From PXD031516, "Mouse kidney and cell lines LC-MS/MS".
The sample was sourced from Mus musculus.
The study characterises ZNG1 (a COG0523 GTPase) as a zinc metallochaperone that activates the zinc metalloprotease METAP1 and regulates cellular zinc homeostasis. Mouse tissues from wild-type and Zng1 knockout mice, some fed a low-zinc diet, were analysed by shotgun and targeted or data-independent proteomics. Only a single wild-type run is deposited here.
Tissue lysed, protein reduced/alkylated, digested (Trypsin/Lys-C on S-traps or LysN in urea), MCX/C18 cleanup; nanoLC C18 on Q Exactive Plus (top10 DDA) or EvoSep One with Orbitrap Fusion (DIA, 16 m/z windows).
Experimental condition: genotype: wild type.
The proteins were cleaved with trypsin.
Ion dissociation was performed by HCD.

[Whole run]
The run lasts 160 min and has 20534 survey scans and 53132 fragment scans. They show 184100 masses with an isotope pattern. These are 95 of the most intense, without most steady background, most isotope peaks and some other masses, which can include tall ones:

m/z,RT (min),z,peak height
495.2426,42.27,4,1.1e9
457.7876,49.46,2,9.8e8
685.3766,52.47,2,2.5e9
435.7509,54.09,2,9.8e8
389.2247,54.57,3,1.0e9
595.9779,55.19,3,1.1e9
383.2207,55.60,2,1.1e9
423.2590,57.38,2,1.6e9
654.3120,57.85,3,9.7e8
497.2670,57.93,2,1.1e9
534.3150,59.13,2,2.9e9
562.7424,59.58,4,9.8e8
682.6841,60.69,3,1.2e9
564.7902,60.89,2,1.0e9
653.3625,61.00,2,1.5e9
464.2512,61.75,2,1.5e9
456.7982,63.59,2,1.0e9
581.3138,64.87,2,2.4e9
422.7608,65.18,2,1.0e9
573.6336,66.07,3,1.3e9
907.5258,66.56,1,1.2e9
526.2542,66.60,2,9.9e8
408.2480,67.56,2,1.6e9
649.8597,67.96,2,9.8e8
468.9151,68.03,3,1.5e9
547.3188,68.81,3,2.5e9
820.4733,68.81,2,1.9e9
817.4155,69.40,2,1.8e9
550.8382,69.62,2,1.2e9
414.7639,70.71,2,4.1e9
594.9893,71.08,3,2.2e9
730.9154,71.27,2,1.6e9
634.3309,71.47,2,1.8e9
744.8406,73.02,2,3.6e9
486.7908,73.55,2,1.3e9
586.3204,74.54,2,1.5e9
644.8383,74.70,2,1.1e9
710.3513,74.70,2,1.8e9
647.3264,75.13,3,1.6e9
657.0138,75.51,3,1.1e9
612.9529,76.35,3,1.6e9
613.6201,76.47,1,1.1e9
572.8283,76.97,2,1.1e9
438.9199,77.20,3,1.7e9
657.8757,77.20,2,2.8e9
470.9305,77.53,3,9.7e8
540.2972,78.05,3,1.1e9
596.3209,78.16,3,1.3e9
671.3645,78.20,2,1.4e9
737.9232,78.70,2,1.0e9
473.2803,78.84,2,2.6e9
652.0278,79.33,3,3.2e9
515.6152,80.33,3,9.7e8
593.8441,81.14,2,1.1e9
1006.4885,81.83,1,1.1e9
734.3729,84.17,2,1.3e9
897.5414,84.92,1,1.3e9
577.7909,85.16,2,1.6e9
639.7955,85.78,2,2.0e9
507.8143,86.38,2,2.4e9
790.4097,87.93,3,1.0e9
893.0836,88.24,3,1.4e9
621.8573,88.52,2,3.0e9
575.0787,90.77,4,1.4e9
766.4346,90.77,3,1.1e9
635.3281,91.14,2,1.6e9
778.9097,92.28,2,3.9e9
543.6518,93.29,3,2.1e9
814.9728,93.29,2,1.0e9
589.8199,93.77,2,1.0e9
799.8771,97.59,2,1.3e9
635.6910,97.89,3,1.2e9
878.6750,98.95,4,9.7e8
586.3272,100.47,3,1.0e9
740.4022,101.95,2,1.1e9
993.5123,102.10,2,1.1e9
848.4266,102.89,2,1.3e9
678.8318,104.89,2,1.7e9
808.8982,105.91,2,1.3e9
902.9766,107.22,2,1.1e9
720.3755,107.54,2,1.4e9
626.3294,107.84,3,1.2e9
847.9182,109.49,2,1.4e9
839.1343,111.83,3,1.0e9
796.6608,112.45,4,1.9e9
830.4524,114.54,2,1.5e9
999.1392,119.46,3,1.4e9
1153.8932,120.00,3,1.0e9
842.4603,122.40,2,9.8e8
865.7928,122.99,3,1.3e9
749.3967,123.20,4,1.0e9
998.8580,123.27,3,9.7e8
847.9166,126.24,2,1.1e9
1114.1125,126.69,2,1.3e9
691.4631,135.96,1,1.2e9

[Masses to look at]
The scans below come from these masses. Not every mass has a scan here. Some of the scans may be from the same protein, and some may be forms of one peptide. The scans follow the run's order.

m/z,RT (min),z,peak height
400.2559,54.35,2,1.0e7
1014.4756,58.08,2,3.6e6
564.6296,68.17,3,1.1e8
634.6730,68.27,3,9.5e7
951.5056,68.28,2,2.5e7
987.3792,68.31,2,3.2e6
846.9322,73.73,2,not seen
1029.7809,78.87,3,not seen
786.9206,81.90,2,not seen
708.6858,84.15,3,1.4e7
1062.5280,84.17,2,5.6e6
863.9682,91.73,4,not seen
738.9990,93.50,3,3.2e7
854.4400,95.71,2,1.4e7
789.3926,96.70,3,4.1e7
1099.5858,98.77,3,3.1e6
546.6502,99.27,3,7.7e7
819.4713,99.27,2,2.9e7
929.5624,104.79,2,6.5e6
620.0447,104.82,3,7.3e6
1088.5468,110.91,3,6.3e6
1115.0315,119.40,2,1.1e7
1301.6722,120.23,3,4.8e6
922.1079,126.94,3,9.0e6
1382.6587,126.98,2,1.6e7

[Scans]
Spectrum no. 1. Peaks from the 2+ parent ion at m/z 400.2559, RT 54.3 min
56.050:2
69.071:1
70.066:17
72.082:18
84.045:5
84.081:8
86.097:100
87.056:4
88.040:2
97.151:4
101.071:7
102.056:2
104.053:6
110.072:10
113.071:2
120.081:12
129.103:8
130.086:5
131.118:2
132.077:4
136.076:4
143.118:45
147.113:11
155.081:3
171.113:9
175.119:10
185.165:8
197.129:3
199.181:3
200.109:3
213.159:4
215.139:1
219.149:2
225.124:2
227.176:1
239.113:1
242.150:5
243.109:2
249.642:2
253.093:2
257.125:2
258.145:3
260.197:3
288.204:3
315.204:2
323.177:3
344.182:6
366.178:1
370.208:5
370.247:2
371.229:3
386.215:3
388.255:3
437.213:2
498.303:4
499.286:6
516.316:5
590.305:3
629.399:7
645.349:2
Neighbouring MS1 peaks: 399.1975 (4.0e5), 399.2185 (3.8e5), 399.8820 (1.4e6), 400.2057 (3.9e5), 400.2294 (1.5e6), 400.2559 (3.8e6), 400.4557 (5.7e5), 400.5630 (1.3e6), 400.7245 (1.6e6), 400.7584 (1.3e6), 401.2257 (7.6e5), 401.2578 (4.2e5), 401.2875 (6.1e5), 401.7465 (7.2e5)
Interpretation: GLLQQIK (0.90); alternatively VAAGLQIK (0.05)
The fragments do not clearly separate these candidates.
From: Alpha-1,3-mannosyl-glycoprotein 2-beta-N-acetylglucosaminyltransferase (Mgat1, P27808)
Annotated peaks, taking the likeliest candidate: {"84.045": "Q-NH3 immonium", "84.081": "K-NH3 immonium", "86.097": "L/I immonium", "101.071": "Q immonium", "129.103": "y1-H2O", "130.086": "y1-NH3", "143.118": "a2", "147.113": "y1", "171.113": "b2", "199.181": "int. LL-CO", "227.176": "int. LL", "242.150": "int. LQ", "257.125": "int. QQ", "260.197": "y2", "315.204": "y5²⁺", "370.208": "int. LQQ", "370.247": "y3-H2O", "371.229": "y3-NH3", "388.255": "y3", "498.303": "y4-H2O", "499.286": "y4-NH3", "516.316": "y4", "629.399": "y5"}

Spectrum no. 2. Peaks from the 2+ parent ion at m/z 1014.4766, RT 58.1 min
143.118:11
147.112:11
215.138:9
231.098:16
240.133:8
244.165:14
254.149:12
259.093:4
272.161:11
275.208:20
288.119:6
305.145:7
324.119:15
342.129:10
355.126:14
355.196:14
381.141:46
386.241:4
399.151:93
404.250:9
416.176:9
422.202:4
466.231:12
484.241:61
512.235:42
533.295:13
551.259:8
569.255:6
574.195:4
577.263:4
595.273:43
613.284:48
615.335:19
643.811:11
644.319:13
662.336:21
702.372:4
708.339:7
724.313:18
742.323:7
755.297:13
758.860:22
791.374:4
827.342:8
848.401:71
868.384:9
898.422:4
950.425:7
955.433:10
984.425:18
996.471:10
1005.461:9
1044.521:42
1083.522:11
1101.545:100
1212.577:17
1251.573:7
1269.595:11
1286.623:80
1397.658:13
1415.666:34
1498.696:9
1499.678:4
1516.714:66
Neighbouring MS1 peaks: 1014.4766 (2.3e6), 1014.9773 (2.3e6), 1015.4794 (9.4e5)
Interpretation: [-17.0265]-QETGITEGQGPVGEEEEKK (0.99)
From: Density-regulated protein (Denr, Q9CQJ6)
Annotated peaks: {"147.112": "y1", "215.138": "int. IT", "231.098": "int. ET", "254.149": "int. GPV", "259.093": "int. EE", "272.161": "int. TGI", "275.208": "y2", "288.119": "int. ETG", "324.119": "b3-H2O", "342.129": "b3", "381.141": "b4-H2O", "386.241": "y3-H2O", "399.151": "b4", "404.250": "y3", "416.176": "int. TEGQ", "484.241": "a5", "512.235": "b5", "533.295": "y4", "595.273": "b6-H2O", "613.284": "b6", "643.811": "y12²⁺", "644.319": "y5-H2O", "662.336": "y5", "708.339": "y13²⁺", "724.313": "b7-H2O", "742.323": "b7", "758.860": "y14²⁺", "791.374": "y6", "848.401": "y7", "984.425": "b10", "1005.461": "parent-H2O²⁺", "1044.521": "y9", "1083.522": "y10-H2O", "1101.545": "y10", "1212.577": "y11-NH3", "1269.595": "y12-NH3", "1286.623": "y12", "1397.658": "y13-H2O", "1415.666": "y13", "1498.696": "y14-H2O", "1499.678": "y14-NH3", "1516.714": "y14"}

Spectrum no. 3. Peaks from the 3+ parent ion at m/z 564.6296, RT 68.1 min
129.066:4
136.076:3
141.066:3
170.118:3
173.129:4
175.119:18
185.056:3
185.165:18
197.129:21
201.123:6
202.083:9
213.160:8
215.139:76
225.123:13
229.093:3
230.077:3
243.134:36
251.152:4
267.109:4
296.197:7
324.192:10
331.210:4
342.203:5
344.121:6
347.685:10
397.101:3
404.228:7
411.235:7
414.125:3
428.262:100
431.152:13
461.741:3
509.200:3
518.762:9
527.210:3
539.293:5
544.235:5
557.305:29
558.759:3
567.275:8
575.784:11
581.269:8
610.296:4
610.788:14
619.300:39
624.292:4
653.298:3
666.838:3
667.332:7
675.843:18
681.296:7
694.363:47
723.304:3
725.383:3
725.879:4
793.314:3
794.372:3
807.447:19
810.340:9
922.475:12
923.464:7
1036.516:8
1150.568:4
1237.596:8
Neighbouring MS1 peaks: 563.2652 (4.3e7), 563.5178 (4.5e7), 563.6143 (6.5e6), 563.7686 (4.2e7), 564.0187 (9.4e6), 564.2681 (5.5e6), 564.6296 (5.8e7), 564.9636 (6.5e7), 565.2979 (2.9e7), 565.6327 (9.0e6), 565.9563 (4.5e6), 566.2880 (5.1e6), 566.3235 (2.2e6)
Interpretation: ELVLSNNDLHEPGVR (0.99)
From: Ribonuclease inhibitor (Rnh1, Q91VI7)
Annotated peaks: {"173.129": "int. LS-CO", "175.119": "y1", "185.165": "int. LV-CO", "201.123": "int. LS", "202.083": "int. SN", "213.160": "int. LV", "215.139": "a2", "225.123": "b2-H2O", "229.093": "int. NN", "230.077": "int. ND", "243.134": "b2", "251.152": "int. LH", "267.109": "int. HE", "324.192": "b3-H2O", "331.210": "y3", "342.203": "b3", "344.121": "int. NND", "347.685": "y6²⁺", "404.228": "y7²⁺", "411.235": "y4-NH3", "428.262": "y4", "431.152": "int. SNND", "461.741": "y8²⁺", "518.762": "y9²⁺", "539.293": "y5-H2O", "557.305": "y5", "567.275": "y10-NH3²⁺", "575.784": "y10²⁺", "610.296": "y11-H2O²⁺", "610.788": "y11-NH3²⁺", "619.300": "y11²⁺", "666.838": "y12-H2O²⁺", "667.332": "y12-NH3²⁺", "675.843": "y12²⁺", "694.363": "y6", "725.383": "y13²⁺", "725.879": "y13²⁺ M+1", "807.447": "y7", "922.475": "y8", "1036.516": "y9", "1150.568": "y10", "1237.596": "y11"}

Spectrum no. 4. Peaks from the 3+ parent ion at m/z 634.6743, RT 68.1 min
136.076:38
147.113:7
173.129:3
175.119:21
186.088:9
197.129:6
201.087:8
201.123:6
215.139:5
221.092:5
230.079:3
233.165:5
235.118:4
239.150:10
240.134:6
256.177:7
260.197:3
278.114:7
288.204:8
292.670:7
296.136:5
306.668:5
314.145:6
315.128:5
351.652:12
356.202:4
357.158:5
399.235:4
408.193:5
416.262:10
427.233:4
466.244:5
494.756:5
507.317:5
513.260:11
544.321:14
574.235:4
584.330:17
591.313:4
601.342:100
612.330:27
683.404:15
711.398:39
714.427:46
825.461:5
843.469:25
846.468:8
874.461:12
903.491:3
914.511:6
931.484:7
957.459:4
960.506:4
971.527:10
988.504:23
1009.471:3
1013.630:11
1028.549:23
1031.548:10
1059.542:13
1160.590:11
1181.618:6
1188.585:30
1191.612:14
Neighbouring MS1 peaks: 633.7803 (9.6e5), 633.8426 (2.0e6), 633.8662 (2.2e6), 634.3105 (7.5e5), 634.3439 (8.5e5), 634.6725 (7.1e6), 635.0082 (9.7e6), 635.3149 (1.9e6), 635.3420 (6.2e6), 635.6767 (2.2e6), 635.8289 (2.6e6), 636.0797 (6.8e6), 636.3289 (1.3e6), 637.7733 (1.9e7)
Interpretation: VRPC[+57.0215]VVYGGAEIGQQIR (0.99)
From: ATP-dependent RNA helicase DDX3X (Ddx3x, Q62167)
Annotated peaks: {"136.076": "Y immonium", "175.119": "y1", "186.088": "int. GQ", "201.087": "int. AE", "221.092": "int. YG", "239.150": "b2-NH3", "256.177": "b2", "278.114": "int. YGG", "288.204": "y2", "306.668": "b5²⁺", "314.145": "int. GQQ", "315.128": "int. GGAE", "356.202": "b6²⁺", "357.158": "int. PC[+57.0215]V", "399.235": "y3-NH3", "416.262": "y3", "427.233": "int. IGQQ", "466.244": "b8²⁺", "494.756": "b9²⁺", "513.260": "b4", "544.321": "y4", "601.342": "y5", "612.330": "b5", "683.404": "a6", "711.398": "b6", "714.427": "y6", "825.461": "y7-H2O", "843.469": "y7", "846.468": "a7", "874.461": "b7", "903.491": "a8", "914.511": "y8", "931.484": "b8", "960.506": "a9", "971.527": "y9", "988.504": "b9", "1028.549": "y10", "1031.548": "a10", "1059.542": "b10", "1160.590": "a11", "1188.585": "b11", "1191.612": "y11"}

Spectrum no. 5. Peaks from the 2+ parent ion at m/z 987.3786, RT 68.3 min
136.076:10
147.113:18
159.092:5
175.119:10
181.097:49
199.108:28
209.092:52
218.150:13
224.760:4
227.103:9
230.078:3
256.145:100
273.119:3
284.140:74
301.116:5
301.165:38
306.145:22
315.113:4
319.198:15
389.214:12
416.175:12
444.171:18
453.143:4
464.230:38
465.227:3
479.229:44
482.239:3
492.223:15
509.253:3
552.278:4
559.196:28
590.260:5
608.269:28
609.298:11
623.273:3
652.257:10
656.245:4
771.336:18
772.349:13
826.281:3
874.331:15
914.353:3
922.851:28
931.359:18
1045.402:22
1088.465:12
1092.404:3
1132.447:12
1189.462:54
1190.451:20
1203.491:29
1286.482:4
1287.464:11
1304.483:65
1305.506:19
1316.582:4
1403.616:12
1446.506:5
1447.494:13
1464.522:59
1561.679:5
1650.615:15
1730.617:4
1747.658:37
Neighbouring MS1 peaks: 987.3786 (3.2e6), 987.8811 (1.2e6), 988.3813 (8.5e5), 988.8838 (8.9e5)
Interpretation: EPPWC[+57.0215]DGSNC[+57.0215]YEC[+57.0215]TAK (0.99)
From: Rabankyrin-5 (Ankfy1, Q810B6)
Annotated peaks: {"136.076": "Y immonium", "147.113": "y1", "159.092": "W immonium", "199.108": "a2", "209.092": "b2-H2O", "218.150": "y2", "227.103": "b2", "256.145": "int. PW-CO", "284.140": "int. PW", "306.145": "b3-H2O", "319.198": "y3", "444.171": "int. PWC[+57.0215]", "453.143": "int. C[+57.0215]YE", "479.229": "y4", "492.223": "b4-H2O", "559.196": "int. PWC[+57.0215]D", "590.260": "y5-H2O", "608.269": "y5", "652.257": "b5-H2O", "771.336": "y6", "874.331": "y14²⁺", "922.851": "y15²⁺", "931.359": "y7", "1045.402": "y8", "1132.447": "y9", "1189.462": "y10", "1286.482": "y11-H2O", "1287.464": "y11-NH3", "1304.483": "y11", "1446.506": "y12-H2O", "1447.494": "y12-NH3", "1464.522": "y12", "1650.615": "y13", "1730.617": "y14-NH3", "1747.658": "y14"}

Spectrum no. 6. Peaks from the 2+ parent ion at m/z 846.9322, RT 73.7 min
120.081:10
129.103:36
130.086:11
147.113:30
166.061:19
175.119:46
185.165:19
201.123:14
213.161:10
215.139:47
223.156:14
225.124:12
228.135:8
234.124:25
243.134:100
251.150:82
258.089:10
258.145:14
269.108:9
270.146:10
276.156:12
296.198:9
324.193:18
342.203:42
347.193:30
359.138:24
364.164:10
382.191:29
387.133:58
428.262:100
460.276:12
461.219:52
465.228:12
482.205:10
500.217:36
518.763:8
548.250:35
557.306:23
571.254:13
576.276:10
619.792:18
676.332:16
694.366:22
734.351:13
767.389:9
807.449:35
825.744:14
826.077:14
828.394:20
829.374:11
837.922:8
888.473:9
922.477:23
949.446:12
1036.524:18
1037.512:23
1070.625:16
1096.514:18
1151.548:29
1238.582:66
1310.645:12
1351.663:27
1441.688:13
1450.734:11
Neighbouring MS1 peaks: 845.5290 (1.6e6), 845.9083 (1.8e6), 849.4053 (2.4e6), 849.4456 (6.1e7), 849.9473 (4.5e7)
Relative to scan 3, the neutral mass is about 0.98 Da heavier. Recurring here: that scan's y1, y4, y5, y6, y7, y8, y9 and y9²⁺. Moved by the same mass, divided by the ion's charge: that scan's y10 to 1151.548, y10²⁺ to 576.276, y11 to 1238.582, y11²⁺ to 619.792, y12²⁺ to 676.332.
Interpretation: ELVLSN[+0.9840]NDLHEPGVR (0.95)
From: Ribonuclease inhibitor (Rnh1, Q91VI7)
Annotated peaks: {"175.119": "y1", "185.165": "int. LV-CO", "201.123": "int. LS", "213.161": "int. LV", "215.139": "a2", "223.156": "int. LH-CO", "225.124": "b2-H2O", "243.134": "b2", "251.150": "int. LH", "324.193": "b3-H2O", "342.203": "b3", "364.164": "int. HEP", "428.262": "y4", "518.763": "y9²⁺", "557.306": "y5", "576.276": "y10²⁺", "619.792": "y11²⁺", "676.332": "y12²⁺", "694.366": "y6", "807.449": "y7", "837.922": "parent-H2O²⁺", "922.477": "y8", "1036.524": "y9", "1151.548": "y10", "1238.582": "y11", "1351.663": "y12", "1450.734": "y13"}

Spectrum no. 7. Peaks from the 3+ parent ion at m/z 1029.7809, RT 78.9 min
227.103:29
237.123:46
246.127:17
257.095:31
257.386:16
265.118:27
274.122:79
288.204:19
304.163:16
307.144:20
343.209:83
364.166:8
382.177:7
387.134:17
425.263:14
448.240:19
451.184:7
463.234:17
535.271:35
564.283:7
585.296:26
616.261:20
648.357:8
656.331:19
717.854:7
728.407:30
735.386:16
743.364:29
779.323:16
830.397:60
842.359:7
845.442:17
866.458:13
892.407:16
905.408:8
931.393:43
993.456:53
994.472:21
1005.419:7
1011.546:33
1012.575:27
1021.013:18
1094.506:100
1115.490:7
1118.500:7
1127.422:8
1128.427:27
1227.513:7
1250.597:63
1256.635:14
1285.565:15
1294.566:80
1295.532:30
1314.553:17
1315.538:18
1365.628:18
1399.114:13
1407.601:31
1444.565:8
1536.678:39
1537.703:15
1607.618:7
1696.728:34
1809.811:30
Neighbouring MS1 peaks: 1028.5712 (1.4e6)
Interpretation: IC[+57.0215]PEPSSSEQYLC[+57.0215]GNDGVTYSSAC[+57.0215]HLR (0.99)
From: Follistatin (Fst, P47931)
Annotated peaks: {"227.103": "int. PE", "237.123": "int. TY-CO", "246.127": "a2", "265.118": "int. TY", "274.122": "b2", "288.204": "y2", "387.134": "int. C[+57.0215]PE", "425.263": "y3", "585.296": "y4", "616.261": "int. PSSSEQ", "656.331": "y5", "743.364": "y6", "830.397": "y7", "905.408": "y16²⁺", "993.456": "y8", "1094.506": "y9", "1115.490": "y19²⁺", "1250.597": "y11", "1285.565": "y23-H2O²⁺", "1294.566": "y23²⁺", "1365.628": "y12", "1407.601": "y25²⁺", "1536.678": "y14", "1696.728": "y15", "1809.811": "y16"}

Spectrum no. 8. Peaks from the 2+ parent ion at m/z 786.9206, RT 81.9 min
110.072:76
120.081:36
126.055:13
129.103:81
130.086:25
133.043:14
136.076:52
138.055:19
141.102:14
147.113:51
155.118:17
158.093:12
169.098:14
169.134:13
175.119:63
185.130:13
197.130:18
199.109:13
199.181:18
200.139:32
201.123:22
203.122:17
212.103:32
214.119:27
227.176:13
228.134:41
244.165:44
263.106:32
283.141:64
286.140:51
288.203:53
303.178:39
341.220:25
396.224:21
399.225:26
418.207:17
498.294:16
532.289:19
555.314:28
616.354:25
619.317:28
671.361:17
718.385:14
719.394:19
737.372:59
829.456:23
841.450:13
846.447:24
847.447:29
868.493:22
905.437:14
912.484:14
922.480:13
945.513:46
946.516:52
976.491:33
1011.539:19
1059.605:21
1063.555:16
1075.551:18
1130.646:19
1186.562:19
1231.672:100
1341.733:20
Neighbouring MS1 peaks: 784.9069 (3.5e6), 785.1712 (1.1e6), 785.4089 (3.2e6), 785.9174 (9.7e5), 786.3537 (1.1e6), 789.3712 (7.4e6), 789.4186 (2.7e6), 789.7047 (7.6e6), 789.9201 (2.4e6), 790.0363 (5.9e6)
Interpretation: GDILVVATGQPEM[+15.9949]VK (0.90)
From: C-1-tetrahydrofolate synthase, cytoplasmic (Mthfd1, Q922D8)
Annotated peaks: {"129.103": "y1-H2O", "130.086": "y1-NH3", "147.113": "y1", "286.140": "b3", "399.225": "b4", "498.294": "b5", "555.314": "y5-CH4SO", "619.317": "y5", "841.450": "y8-CH4SO", "905.437": "y8", "912.484": "y9-CH4SO", "976.491": "y9", "1075.551": "y10"}

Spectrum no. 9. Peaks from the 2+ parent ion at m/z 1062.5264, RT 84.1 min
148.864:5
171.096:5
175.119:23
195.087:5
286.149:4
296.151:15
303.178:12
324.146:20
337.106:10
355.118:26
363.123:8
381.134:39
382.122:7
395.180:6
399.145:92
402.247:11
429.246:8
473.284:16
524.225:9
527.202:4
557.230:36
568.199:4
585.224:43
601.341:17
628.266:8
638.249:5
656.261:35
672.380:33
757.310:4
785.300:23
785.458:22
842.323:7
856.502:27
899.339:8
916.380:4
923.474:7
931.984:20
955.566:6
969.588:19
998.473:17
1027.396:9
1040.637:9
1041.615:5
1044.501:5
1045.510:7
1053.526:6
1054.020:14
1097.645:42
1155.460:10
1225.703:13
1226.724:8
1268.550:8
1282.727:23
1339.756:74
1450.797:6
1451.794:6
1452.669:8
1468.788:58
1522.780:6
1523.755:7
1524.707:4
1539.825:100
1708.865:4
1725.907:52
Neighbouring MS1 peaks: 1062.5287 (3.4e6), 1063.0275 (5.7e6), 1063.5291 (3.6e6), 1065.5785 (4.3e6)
Interpretation: C[+57.0215]THWAEGGQGALALAQAVQR (0.99)
From: C-1-tetrahydrofolate synthase, cytoplasmic (Mthfd1, Q922D8)
Annotated peaks: {"175.119": "y1", "286.149": "y2-NH3", "296.151": "int. HW-CO", "303.178": "y2", "324.146": "int. HW", "381.134": "b3-H2O", "395.180": "int. HWA", "399.145": "b3", "402.247": "y3", "473.284": "y4", "524.225": "int. HWAE", "557.230": "a4", "585.224": "b4", "601.341": "y5", "628.266": "a5", "638.249": "b5-H2O", "656.261": "b5", "672.380": "y6", "757.310": "a6", "785.300": "b6", "785.458": "y7", "842.323": "b7", "856.502": "y8", "899.339": "b8", "923.474": "y18-NH3²⁺", "931.984": "y18²⁺", "969.588": "y9", "1053.526": "parent-H2O²⁺", "1054.020": "parent-NH3²⁺", "1097.645": "y11", "1155.460": "b11", "1225.703": "y12", "1268.550": "b12", "1282.727": "y13", "1339.756": "y14", "1452.669": "b14", "1468.788": "y15", "1539.825": "y16", "1708.865": "y17-NH3", "1725.907": "y17"}

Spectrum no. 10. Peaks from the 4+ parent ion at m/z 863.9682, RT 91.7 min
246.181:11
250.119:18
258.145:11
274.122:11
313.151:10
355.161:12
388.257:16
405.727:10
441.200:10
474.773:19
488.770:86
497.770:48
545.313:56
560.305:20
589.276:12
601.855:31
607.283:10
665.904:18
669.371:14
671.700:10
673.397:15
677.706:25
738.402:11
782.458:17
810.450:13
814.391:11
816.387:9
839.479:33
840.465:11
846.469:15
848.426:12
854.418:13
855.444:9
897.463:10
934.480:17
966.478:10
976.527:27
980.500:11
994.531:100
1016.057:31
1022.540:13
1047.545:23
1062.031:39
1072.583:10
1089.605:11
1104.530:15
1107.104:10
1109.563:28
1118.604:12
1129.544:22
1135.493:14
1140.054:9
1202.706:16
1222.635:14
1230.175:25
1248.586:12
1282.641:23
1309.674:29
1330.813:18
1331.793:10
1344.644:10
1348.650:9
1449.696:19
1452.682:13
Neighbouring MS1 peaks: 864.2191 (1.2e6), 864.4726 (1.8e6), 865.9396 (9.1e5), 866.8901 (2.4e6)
Interpretation: RTSPQVLGHILKPGTTESGALSLDPSHIGDLQK (0.99)
From: FMR1-interacting protein NUFIP2 (Nufip2, Q5F2E7)
Annotated peaks: {"258.145": "y2-NH3", "313.151": "int. SPQ", "388.257": "y3", "405.727": "y7²⁺", "488.770": "b9²⁺", "497.770": "y9²⁺", "545.313": "b10²⁺", "560.305": "y5", "601.855": "b11²⁺", "607.283": "int. PSHIGD", "665.904": "b12²⁺", "669.371": "b6", "673.397": "y6", "677.706": "b20³⁺", "738.402": "y14-H2O²⁺", "782.458": "b7", "810.450": "y7", "839.479": "b8", "934.480": "y18²⁺", "976.527": "b9", "994.531": "y9", "1016.057": "b20²⁺", "1022.540": "b30³⁺", "1062.031": "y21²⁺", "1072.583": "b21²⁺", "1089.605": "b10", "1107.104": "b22-H2O²⁺", "1109.563": "y10", "1202.706": "b11", "1222.635": "y11", "1230.175": "b24²⁺", "1309.674": "y12", "1330.813": "b12"}

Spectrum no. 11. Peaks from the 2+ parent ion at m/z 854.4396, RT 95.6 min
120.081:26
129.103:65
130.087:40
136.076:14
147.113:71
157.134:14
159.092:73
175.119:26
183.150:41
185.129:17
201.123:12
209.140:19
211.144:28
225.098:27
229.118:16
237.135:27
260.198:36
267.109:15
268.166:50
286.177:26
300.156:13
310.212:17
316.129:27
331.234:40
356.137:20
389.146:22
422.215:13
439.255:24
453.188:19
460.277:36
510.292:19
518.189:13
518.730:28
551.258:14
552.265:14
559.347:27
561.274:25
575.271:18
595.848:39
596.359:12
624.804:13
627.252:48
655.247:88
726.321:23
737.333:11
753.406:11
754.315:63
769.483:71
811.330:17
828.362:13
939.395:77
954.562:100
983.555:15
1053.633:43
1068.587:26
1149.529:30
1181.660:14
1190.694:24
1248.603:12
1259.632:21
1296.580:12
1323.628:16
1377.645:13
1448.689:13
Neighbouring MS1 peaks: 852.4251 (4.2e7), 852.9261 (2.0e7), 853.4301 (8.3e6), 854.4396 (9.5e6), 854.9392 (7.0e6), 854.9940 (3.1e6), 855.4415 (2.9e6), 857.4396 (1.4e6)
Interpretation: SDWEHVGQPIVEALK (0.99)
From: Gem (Nuclear organelle) associated protein 4 (Gemin4, Q6P6L6)
Annotated peaks: {"129.103": "y1-H2O", "130.087": "y1-NH3", "147.113": "y1", "157.134": "int. AL-CO", "159.092": "W immonium", "183.150": "int. PI-CO", "185.129": "int. AL", "201.123": "int. VE-CO", "209.140": "int. HV-CO", "211.144": "int. PI", "229.118": "int. VE", "237.135": "int. HV", "260.198": "y2", "267.109": "int. EH", "300.156": "int. VEA", "310.212": "int. PIV", "316.129": "int. WE", "331.234": "y3", "389.146": "b3", "422.215": "int. HVGQ", "439.255": "int. PIVE", "453.188": "int. WEH", "460.277": "y4", "510.292": "int. PIVEA", "518.189": "b4", "518.730": "b9²⁺", "559.347": "y5", "575.271": "b10²⁺", "595.848": "y11²⁺", "624.804": "b11²⁺", "627.252": "a5", "655.247": "b5", "726.321": "a6", "753.406": "y13²⁺", "754.315": "b6", "769.483": "y7", "939.395": "b8", "954.562": "y9", "1053.633": "y10", "1149.529": "b10", "1190.694": "y11", "1248.603": "b11", "1377.645": "b12", "1448.689": "b13"}

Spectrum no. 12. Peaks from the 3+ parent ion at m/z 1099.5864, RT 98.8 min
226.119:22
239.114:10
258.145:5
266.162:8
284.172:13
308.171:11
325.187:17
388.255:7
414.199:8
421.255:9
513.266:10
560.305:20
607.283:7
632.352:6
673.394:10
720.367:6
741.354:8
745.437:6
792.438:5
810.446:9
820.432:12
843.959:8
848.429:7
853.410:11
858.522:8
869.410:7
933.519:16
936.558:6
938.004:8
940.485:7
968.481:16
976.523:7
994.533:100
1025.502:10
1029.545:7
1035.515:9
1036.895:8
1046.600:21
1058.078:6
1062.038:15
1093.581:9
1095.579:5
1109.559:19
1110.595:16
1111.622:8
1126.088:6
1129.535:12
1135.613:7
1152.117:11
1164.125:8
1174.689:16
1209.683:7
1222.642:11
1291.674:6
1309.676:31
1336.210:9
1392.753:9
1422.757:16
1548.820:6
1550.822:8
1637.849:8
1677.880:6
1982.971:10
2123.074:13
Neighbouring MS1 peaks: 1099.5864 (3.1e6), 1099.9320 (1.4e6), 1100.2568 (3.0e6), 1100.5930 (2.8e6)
Against scan 10, the neutral mass is about 156.11 Da lighter. Shared peaks include that scan's y5, y6, y7, y9, y10, y11, y12 and y21²⁺. Shifted by that mass: that scan's b6 to 513.266 (b5 here), b9 to 820.432 (b8 here), b10 to 933.519 (b9 here), b11 to 1046.600 (b10 here), b12 to 1174.689 (b11 here).
Interpretation: TSPQVLGHILKPGTTESGALSLDPSHIGDLQK (0.99)
From: FMR1-interacting protein NUFIP2 (Nufip2, Q5F2E7)
Annotated peaks: {"226.119": "int. PQ", "258.145": "a3", "308.171": "int. LGH", "325.187": "int. PQV", "388.255": "y3", "414.199": "b4", "421.255": "int. LGHI", "513.266": "b5", "560.305": "y5", "607.283": "int. PSHIGD", "632.352": "int. PQVLGH", "673.394": "y6", "792.438": "y7-H2O", "810.446": "y7", "820.432": "b8", "933.519": "b9", "938.004": "b19²⁺", "976.523": "y9-H2O", "994.533": "y9", "1029.545": "b21-NH3²⁺", "1036.895": "y30³⁺", "1046.600": "b10", "1062.038": "y21²⁺", "1093.581": "parent-H2O³⁺", "1109.559": "y10", "1126.088": "y22²⁺", "1152.117": "b23²⁺", "1174.689": "b11", "1222.642": "y11", "1291.674": "y12-H2O", "1309.676": "y12", "1336.210": "y26²⁺", "1392.753": "y27²⁺", "1422.757": "y13", "1550.822": "y15", "1637.849": "y16", "2123.074": "y21"}

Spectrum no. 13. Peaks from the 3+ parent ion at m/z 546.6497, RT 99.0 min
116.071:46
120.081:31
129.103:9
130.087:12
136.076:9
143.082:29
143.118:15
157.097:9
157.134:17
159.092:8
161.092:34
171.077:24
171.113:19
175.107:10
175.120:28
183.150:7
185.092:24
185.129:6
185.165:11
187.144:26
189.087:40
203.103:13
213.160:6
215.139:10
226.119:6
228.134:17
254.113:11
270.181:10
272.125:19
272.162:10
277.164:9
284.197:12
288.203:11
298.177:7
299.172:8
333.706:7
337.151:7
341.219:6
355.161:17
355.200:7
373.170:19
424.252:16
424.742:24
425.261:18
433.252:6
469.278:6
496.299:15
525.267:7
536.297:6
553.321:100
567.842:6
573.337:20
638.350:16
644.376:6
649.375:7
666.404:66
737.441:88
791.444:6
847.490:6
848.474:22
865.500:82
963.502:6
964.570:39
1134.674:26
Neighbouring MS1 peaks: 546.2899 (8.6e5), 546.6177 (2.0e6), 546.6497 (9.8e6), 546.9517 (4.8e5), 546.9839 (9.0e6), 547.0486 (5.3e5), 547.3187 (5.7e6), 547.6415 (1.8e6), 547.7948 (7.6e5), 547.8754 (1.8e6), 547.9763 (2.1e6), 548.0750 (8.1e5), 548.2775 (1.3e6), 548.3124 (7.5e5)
Interpretation: STTTIGLVQALGAHLR (0.99)
From: C-1-tetrahydrofolate synthase, cytoplasmic (Mthfd1, Q922D8)
Annotated peaks: {"143.118": "int. IG-CO", "157.134": "int. AL-CO", "161.092": "a2", "171.077": "b2-H2O", "171.113": "int. IG", "175.107": "int. TT-CO", "175.120": "y1", "185.092": "int. TT-H2O", "185.129": "int. AL", "185.165": "int. LV-CO", "187.144": "int. TI-CO", "189.087": "b2", "203.103": "int. TT", "213.160": "int. LV", "215.139": "int. TI", "228.134": "int. VQ", "270.181": "int. GLV", "272.125": "b3-H2O", "272.162": "int. TIG", "277.164": "y5²⁺", "284.197": "int. IGL", "288.203": "y2", "299.172": "int. VQA", "333.706": "y6²⁺", "341.219": "int. LVQ", "373.170": "b4-H2O", "424.742": "y8-NH3²⁺", "425.261": "y3", "433.252": "y8²⁺", "496.299": "y4", "536.297": "y5-NH3", "553.321": "y5", "567.842": "y11²⁺", "649.375": "y6-NH3", "666.404": "y6", "737.441": "y7", "848.474": "y8-NH3", "865.500": "y8", "964.570": "y9", "1134.674": "y11"}

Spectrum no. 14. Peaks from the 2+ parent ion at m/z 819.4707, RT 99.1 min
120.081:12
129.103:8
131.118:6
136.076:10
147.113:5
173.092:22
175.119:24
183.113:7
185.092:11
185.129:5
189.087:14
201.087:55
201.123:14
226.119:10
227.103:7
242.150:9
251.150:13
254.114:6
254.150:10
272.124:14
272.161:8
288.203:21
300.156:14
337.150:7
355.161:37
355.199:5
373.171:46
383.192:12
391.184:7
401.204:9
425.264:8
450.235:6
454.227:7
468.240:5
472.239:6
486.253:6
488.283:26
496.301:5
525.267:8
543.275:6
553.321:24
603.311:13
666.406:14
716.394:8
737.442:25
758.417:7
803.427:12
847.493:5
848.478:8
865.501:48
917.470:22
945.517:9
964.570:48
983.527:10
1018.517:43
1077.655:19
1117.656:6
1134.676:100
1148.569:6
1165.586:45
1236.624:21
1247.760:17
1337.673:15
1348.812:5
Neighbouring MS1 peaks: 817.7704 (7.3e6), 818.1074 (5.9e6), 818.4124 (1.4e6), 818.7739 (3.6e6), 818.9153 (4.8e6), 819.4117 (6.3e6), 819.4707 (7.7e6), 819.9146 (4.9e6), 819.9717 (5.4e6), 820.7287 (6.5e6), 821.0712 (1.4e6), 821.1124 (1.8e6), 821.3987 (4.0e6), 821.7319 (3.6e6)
Same neutral mass as scan 13, at another charge and at about the same time. Shared peaks include that scan's y3, y4, y5, y6, y7, y8, y9 and y11.
Interpretation: STTTIGLVQALGAHLR (0.99)
From: C-1-tetrahydrofolate synthase, cytoplasmic (Mthfd1, Q922D8)
Annotated peaks: {"175.119": "y1", "185.129": "int. AL", "189.087": "b2", "242.150": "int. ALG", "251.150": "int. HL", "254.150": "int. TIG-H2O", "272.124": "b3-H2O", "272.161": "int. TIG", "288.203": "y2", "373.171": "b4-H2O", "391.184": "b4", "425.264": "y3", "486.253": "b5-H2O", "496.301": "y4", "543.275": "b6-H2O", "553.321": "y5", "666.406": "y6", "737.442": "y7", "848.478": "y8-NH3", "865.501": "y8", "964.570": "y9", "1077.655": "y10", "1117.656": "y11-NH3", "1134.676": "y11", "1247.760": "y12", "1348.812": "y13"}

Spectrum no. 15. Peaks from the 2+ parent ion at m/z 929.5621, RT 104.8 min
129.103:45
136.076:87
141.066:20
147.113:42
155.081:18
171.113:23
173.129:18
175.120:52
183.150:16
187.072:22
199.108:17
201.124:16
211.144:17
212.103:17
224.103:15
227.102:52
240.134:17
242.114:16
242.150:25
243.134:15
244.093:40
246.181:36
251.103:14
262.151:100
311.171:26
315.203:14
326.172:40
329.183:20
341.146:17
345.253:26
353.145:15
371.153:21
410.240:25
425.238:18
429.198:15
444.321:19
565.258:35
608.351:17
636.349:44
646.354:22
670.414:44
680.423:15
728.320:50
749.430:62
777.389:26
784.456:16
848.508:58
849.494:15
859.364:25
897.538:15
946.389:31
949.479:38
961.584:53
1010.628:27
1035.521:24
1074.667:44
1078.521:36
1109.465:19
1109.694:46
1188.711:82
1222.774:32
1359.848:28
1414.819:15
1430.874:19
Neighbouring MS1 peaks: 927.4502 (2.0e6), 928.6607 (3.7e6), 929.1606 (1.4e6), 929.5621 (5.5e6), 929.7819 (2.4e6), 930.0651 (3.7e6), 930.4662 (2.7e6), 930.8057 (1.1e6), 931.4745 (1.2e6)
Interpretation: AVASVAHLVILNPEVVVK (0.99)
From: Gem (Nuclear organelle) associated protein 4 (Gemin4, Q6P6L6)
Annotated peaks: {"129.103": "y1-H2O", "147.113": "y1", "171.113": "b2", "199.108": "int. PE-CO", "212.103": "int. NP", "227.102": "int. PE", "242.150": "b3", "246.181": "y2", "311.171": "b4-H2O", "326.172": "int. PEV", "329.183": "b4", "341.146": "int. NPE", "345.253": "y3", "410.240": "b5-H2O", "425.238": "int. PEVV", "444.321": "y4", "608.351": "a7", "636.349": "b7", "670.414": "y6", "680.423": "y12²⁺", "749.430": "b8", "784.456": "y7", "848.508": "b9", "897.538": "y8", "961.584": "b10", "1010.628": "y9", "1074.667": "b11", "1109.694": "y10", "1188.711": "b12", "1222.774": "y11", "1359.848": "y12", "1414.819": "b14", "1430.874": "y13"}
Apparently also in the isolation window: VTDYAEEKEIQSSNLETAMSVIGDR/3 at m/z 929.11, with y1 175.120, b2 201.124, y6 646.354, y7 777.389, y9 949.479, y10 1078.521

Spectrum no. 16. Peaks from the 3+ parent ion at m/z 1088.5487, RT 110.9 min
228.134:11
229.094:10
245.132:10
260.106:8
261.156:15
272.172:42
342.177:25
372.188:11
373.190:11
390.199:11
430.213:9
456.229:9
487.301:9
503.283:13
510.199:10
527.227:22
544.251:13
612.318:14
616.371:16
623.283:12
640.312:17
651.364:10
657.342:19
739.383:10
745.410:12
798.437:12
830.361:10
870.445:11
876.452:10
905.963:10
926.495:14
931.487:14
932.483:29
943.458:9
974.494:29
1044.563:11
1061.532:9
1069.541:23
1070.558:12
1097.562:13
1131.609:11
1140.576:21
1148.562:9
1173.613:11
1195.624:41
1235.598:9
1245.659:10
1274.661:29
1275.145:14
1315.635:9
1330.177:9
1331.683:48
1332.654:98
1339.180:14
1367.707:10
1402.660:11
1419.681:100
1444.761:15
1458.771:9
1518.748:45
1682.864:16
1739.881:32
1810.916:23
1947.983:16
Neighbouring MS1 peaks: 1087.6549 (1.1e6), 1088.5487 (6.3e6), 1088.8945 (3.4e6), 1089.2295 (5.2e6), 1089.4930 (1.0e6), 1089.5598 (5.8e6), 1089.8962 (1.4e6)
Interpretation: LMQTLEGTPVFVHAGPFANIAHGNSSIIADR (0.90)
From: C-1-tetrahydrofolate synthase, cytoplasmic (Mthfd1, Q922D8)
Annotated peaks: {"245.132": "b2", "373.190": "b3", "456.229": "b4-H2O", "651.364": "int. PVFVHA", "870.445": "y17²⁺", "905.963": "y18²⁺", "932.483": "y9", "974.494": "y19²⁺", "1069.541": "y10", "1070.558": "b10", "1097.562": "y21²⁺", "1140.576": "y11", "1195.624": "y23²⁺", "1274.661": "y25²⁺", "1367.707": "y13", "1682.864": "y16", "1739.881": "y17", "1810.916": "y18", "1947.983": "y19"}

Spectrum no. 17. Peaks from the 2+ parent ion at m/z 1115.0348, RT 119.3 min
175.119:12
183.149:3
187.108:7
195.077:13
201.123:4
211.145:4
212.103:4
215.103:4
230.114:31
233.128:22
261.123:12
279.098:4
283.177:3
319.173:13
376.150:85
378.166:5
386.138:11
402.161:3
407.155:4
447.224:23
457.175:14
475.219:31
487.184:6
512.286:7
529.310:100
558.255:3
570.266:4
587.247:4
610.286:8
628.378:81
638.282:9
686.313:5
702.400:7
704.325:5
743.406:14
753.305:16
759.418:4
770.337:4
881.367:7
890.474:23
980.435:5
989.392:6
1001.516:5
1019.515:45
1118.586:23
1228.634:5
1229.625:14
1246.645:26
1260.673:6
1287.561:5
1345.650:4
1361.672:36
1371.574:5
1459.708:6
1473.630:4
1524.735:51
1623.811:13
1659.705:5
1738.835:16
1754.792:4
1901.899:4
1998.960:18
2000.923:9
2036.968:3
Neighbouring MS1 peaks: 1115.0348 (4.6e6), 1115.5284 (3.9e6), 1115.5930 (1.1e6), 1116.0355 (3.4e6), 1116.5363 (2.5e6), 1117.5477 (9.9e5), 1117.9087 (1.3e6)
Interpretation: unidentified
Several fragments fit a peptide of similar m/z: TQPYDVYDQVEFDVPIGSR/2 at m/z 1114.53, with y1 175.119, b2 230.114, y3 319.173, y5 529.310, y6 628.378, b6 704.325, y7 743.406, y8 890.474, y9 1019.515, y10 1118.586, y11 1246.645, y12 1361.672, y13 1524.735, y14 1623.811, y15 1738.835, y16 1901.899

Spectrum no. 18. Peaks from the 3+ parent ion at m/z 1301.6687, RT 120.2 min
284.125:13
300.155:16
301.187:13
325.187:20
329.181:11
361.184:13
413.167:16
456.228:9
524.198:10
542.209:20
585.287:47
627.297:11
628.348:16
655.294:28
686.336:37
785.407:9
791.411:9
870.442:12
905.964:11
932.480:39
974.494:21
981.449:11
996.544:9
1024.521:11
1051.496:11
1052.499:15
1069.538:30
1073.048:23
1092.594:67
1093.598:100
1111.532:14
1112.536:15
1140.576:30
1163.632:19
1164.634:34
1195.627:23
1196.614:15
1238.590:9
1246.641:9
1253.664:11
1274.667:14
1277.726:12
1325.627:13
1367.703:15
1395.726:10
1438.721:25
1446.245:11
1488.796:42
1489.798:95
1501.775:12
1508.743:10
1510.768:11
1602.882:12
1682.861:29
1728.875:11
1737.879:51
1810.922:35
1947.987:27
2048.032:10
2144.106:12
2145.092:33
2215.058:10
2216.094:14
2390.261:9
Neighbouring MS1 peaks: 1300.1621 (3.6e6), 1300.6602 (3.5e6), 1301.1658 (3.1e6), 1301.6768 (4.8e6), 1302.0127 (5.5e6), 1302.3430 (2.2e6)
Interpretation: DAIKPNLMQTLEGTPVFVHAGPFANIAHGNSSIIADR via the M+1 peak (0.35); alternatively DAIKPN[+0.9840]LMQTLEGTPVFVHAGPFANIAHGNSSIIADR (0.30); alternatively DAIKPNLMQ[+0.9840]TLEGTPVFVHAGPFANIAHGNSSIIADR (0.20); alternatively none of these (0.15)
From: C-1-tetrahydrofolate synthase, cytoplasmic (Mthfd1, Q922D8)
Annotated peaks, taking the likeliest candidate: {"300.155": "b3", "325.187": "int. PNL", "329.181": "y6-NH3²⁺", "361.184": "y3", "456.228": "int. PNLM", "870.442": "y17²⁺", "905.964": "y18²⁺", "932.480": "y9", "974.494": "y19²⁺", "1069.538": "y10", "1140.576": "y11", "1195.627": "y23²⁺", "1253.664": "y12", "1274.667": "y25²⁺", "1367.703": "y13", "1395.726": "y27²⁺", "1446.245": "y28²⁺", "1501.775": "y29-NH3²⁺", "1682.861": "y16", "1728.875": "y33-H2O²⁺", "1737.879": "y33²⁺", "1810.922": "y18", "1947.987": "y19", "2390.261": "y23"}

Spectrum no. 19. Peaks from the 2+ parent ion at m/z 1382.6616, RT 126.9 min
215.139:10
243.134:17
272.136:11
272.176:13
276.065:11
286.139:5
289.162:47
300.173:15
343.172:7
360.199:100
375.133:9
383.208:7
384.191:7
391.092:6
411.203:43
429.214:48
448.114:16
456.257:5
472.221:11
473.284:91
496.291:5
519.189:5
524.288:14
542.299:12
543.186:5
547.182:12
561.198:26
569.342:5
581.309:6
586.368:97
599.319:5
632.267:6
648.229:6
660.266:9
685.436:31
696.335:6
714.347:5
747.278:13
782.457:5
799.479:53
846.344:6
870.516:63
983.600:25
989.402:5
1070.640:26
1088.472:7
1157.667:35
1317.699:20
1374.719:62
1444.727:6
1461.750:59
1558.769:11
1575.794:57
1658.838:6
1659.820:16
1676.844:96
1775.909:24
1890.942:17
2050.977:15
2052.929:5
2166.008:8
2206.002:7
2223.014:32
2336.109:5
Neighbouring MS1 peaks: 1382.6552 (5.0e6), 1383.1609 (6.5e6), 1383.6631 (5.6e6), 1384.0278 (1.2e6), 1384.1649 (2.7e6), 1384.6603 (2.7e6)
Interpretation: ELWLGDC[+57.0215]DVTNSGC[+57.0215]SSLANVLLANR (0.99)
From: Ribonuclease inhibitor (Rnh1, Q91VI7)
Annotated peaks: {"215.139": "a2", "243.134": "b2", "272.136": "y2-NH3", "272.176": "int. LW-CO", "276.065": "int. DC[+57.0215]", "286.139": "int. LGD", "289.162": "y2", "300.173": "int. LW", "343.172": "y3-NH3", "360.199": "y3", "375.133": "int. C[+57.0215]DV", "391.092": "int. DC[+57.0215]D", "411.203": "b3-H2O", "429.214": "b3", "448.114": "int. GDC[+57.0215]D", "456.257": "y4-NH3", "472.221": "int. WLGD", "473.284": "y4", "524.288": "b4-H2O", "542.299": "b4", "569.342": "y5-NH3", "581.309": "b5-H2O", "586.368": "y5", "599.319": "b5", "685.436": "y6", "696.335": "b6-H2O", "714.347": "b6", "782.457": "y7-NH3", "799.479": "y7", "870.516": "y8", "983.600": "y9", "989.402": "b8", "1070.640": "y10", "1088.472": "b9", "1157.667": "y11", "1317.699": "y12", "1374.719": "y13", "1444.727": "y14-NH3", "1461.750": "y14", "1558.769": "y15-NH3", "1575.794": "y15", "1658.838": "y16-H2O", "1659.820": "y16-NH3", "1676.844": "y16", "1775.909": "y17", "1890.942": "y18", "2050.977": "y19", "2166.008": "y20", "2206.002": "y21-NH3", "2223.014": "y21", "2336.109": "y22"}

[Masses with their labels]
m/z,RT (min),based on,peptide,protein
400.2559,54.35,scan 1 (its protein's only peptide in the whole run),GLLQQIK,Mgat1 (rests on one peptide)
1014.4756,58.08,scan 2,[-17.0265]-QETGITEGQGPVGEEEEKK,Denr
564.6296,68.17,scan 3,ELVLSNNDLHEPGVR,Rnh1
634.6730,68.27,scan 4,VRPC[+57.0215]VVYGGAEIGQQIR,Ddx3x
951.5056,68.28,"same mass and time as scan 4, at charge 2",VRPC[+57.0215]VVYGGAEIGQQIR,Ddx3x
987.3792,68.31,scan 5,EPPWC[+57.0215]DGSNC[+57.0215]YEC[+57.0215]TAK,Ankfy1
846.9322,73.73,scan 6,ELVLSN[+0.9840]NDLHEPGVR,Rnh1
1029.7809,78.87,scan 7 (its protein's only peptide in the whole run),IC[+57.0215]PEPSSSEQYLC[+57.0215]GNDGVTYSSAC[+57.0215]HLR,Fst (rests on one peptide)
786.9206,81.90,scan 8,GDILVVATGQPEM[+15.9949]VK,Mthfd1
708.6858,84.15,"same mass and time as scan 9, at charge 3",C[+57.0215]THWAEGGQGALALAQAVQR,Mthfd1
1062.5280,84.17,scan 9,C[+57.0215]THWAEGGQGALALAQAVQR,Mthfd1
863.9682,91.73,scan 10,RTSPQVLGHILKPGTTESGALSLDPSHIGDLQK,Nufip2
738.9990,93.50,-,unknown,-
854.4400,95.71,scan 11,SDWEHVGQPIVEALK,Gemin4
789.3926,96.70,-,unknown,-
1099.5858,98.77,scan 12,TSPQVLGHILKPGTTESGALSLDPSHIGDLQK,Nufip2
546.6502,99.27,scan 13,STTTIGLVQALGAHLR,Mthfd1
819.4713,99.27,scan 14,STTTIGLVQALGAHLR,Mthfd1
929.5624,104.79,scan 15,AVASVAHLVILNPEVVVK,Gemin4
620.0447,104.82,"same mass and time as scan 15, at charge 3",AVASVAHLVILNPEVVVK,Gemin4
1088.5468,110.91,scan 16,LMQTLEGTPVFVHAGPFANIAHGNSSIIADR,Mthfd1
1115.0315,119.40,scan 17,unknown,-
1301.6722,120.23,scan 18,DAIKPNLMQTLEGTPVFVHAGPFANIAHGNSSIIADR via the M+1 peak (modification uncertain),Mthfd1
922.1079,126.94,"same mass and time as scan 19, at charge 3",ELWLGDC[+57.0215]DVTNSGC[+57.0215]SSLANVLLANR,Rnh1
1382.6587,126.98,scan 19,ELWLGDC[+57.0215]DVTNSGC[+57.0215]SSLANVLLANR,Rnh1

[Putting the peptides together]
- Scans 3, 6 and 19: 2 peptides of Ribonuclease inhibitor (Rnh1, Q91VI7). These scans cover residues 169-183 and 369-393 of its 456 residues.
- Scans 8, 9, 13, 14, 16 and 18: 5 peptides of C-1-tetrahydrofolate synthase, cytoplasmic (Mthfd1, Q922D8). These scans cover residues 209-223, 387-402, 617-653 and 785-804 of its 935 residues.
- Scans 10 and 12: 2 peptides of FMR1-interacting protein NUFIP2 (Nufip2, Q5F2E7). These scans cover residues 568-600 of its 692 residues.
- Scans 11 and 15: 2 peptides of Gem (Nuclear organelle) associated protein 4 (Gemin4, Q6P6L6). These scans cover residues 37-51 and 545-562 of its 1058 residues.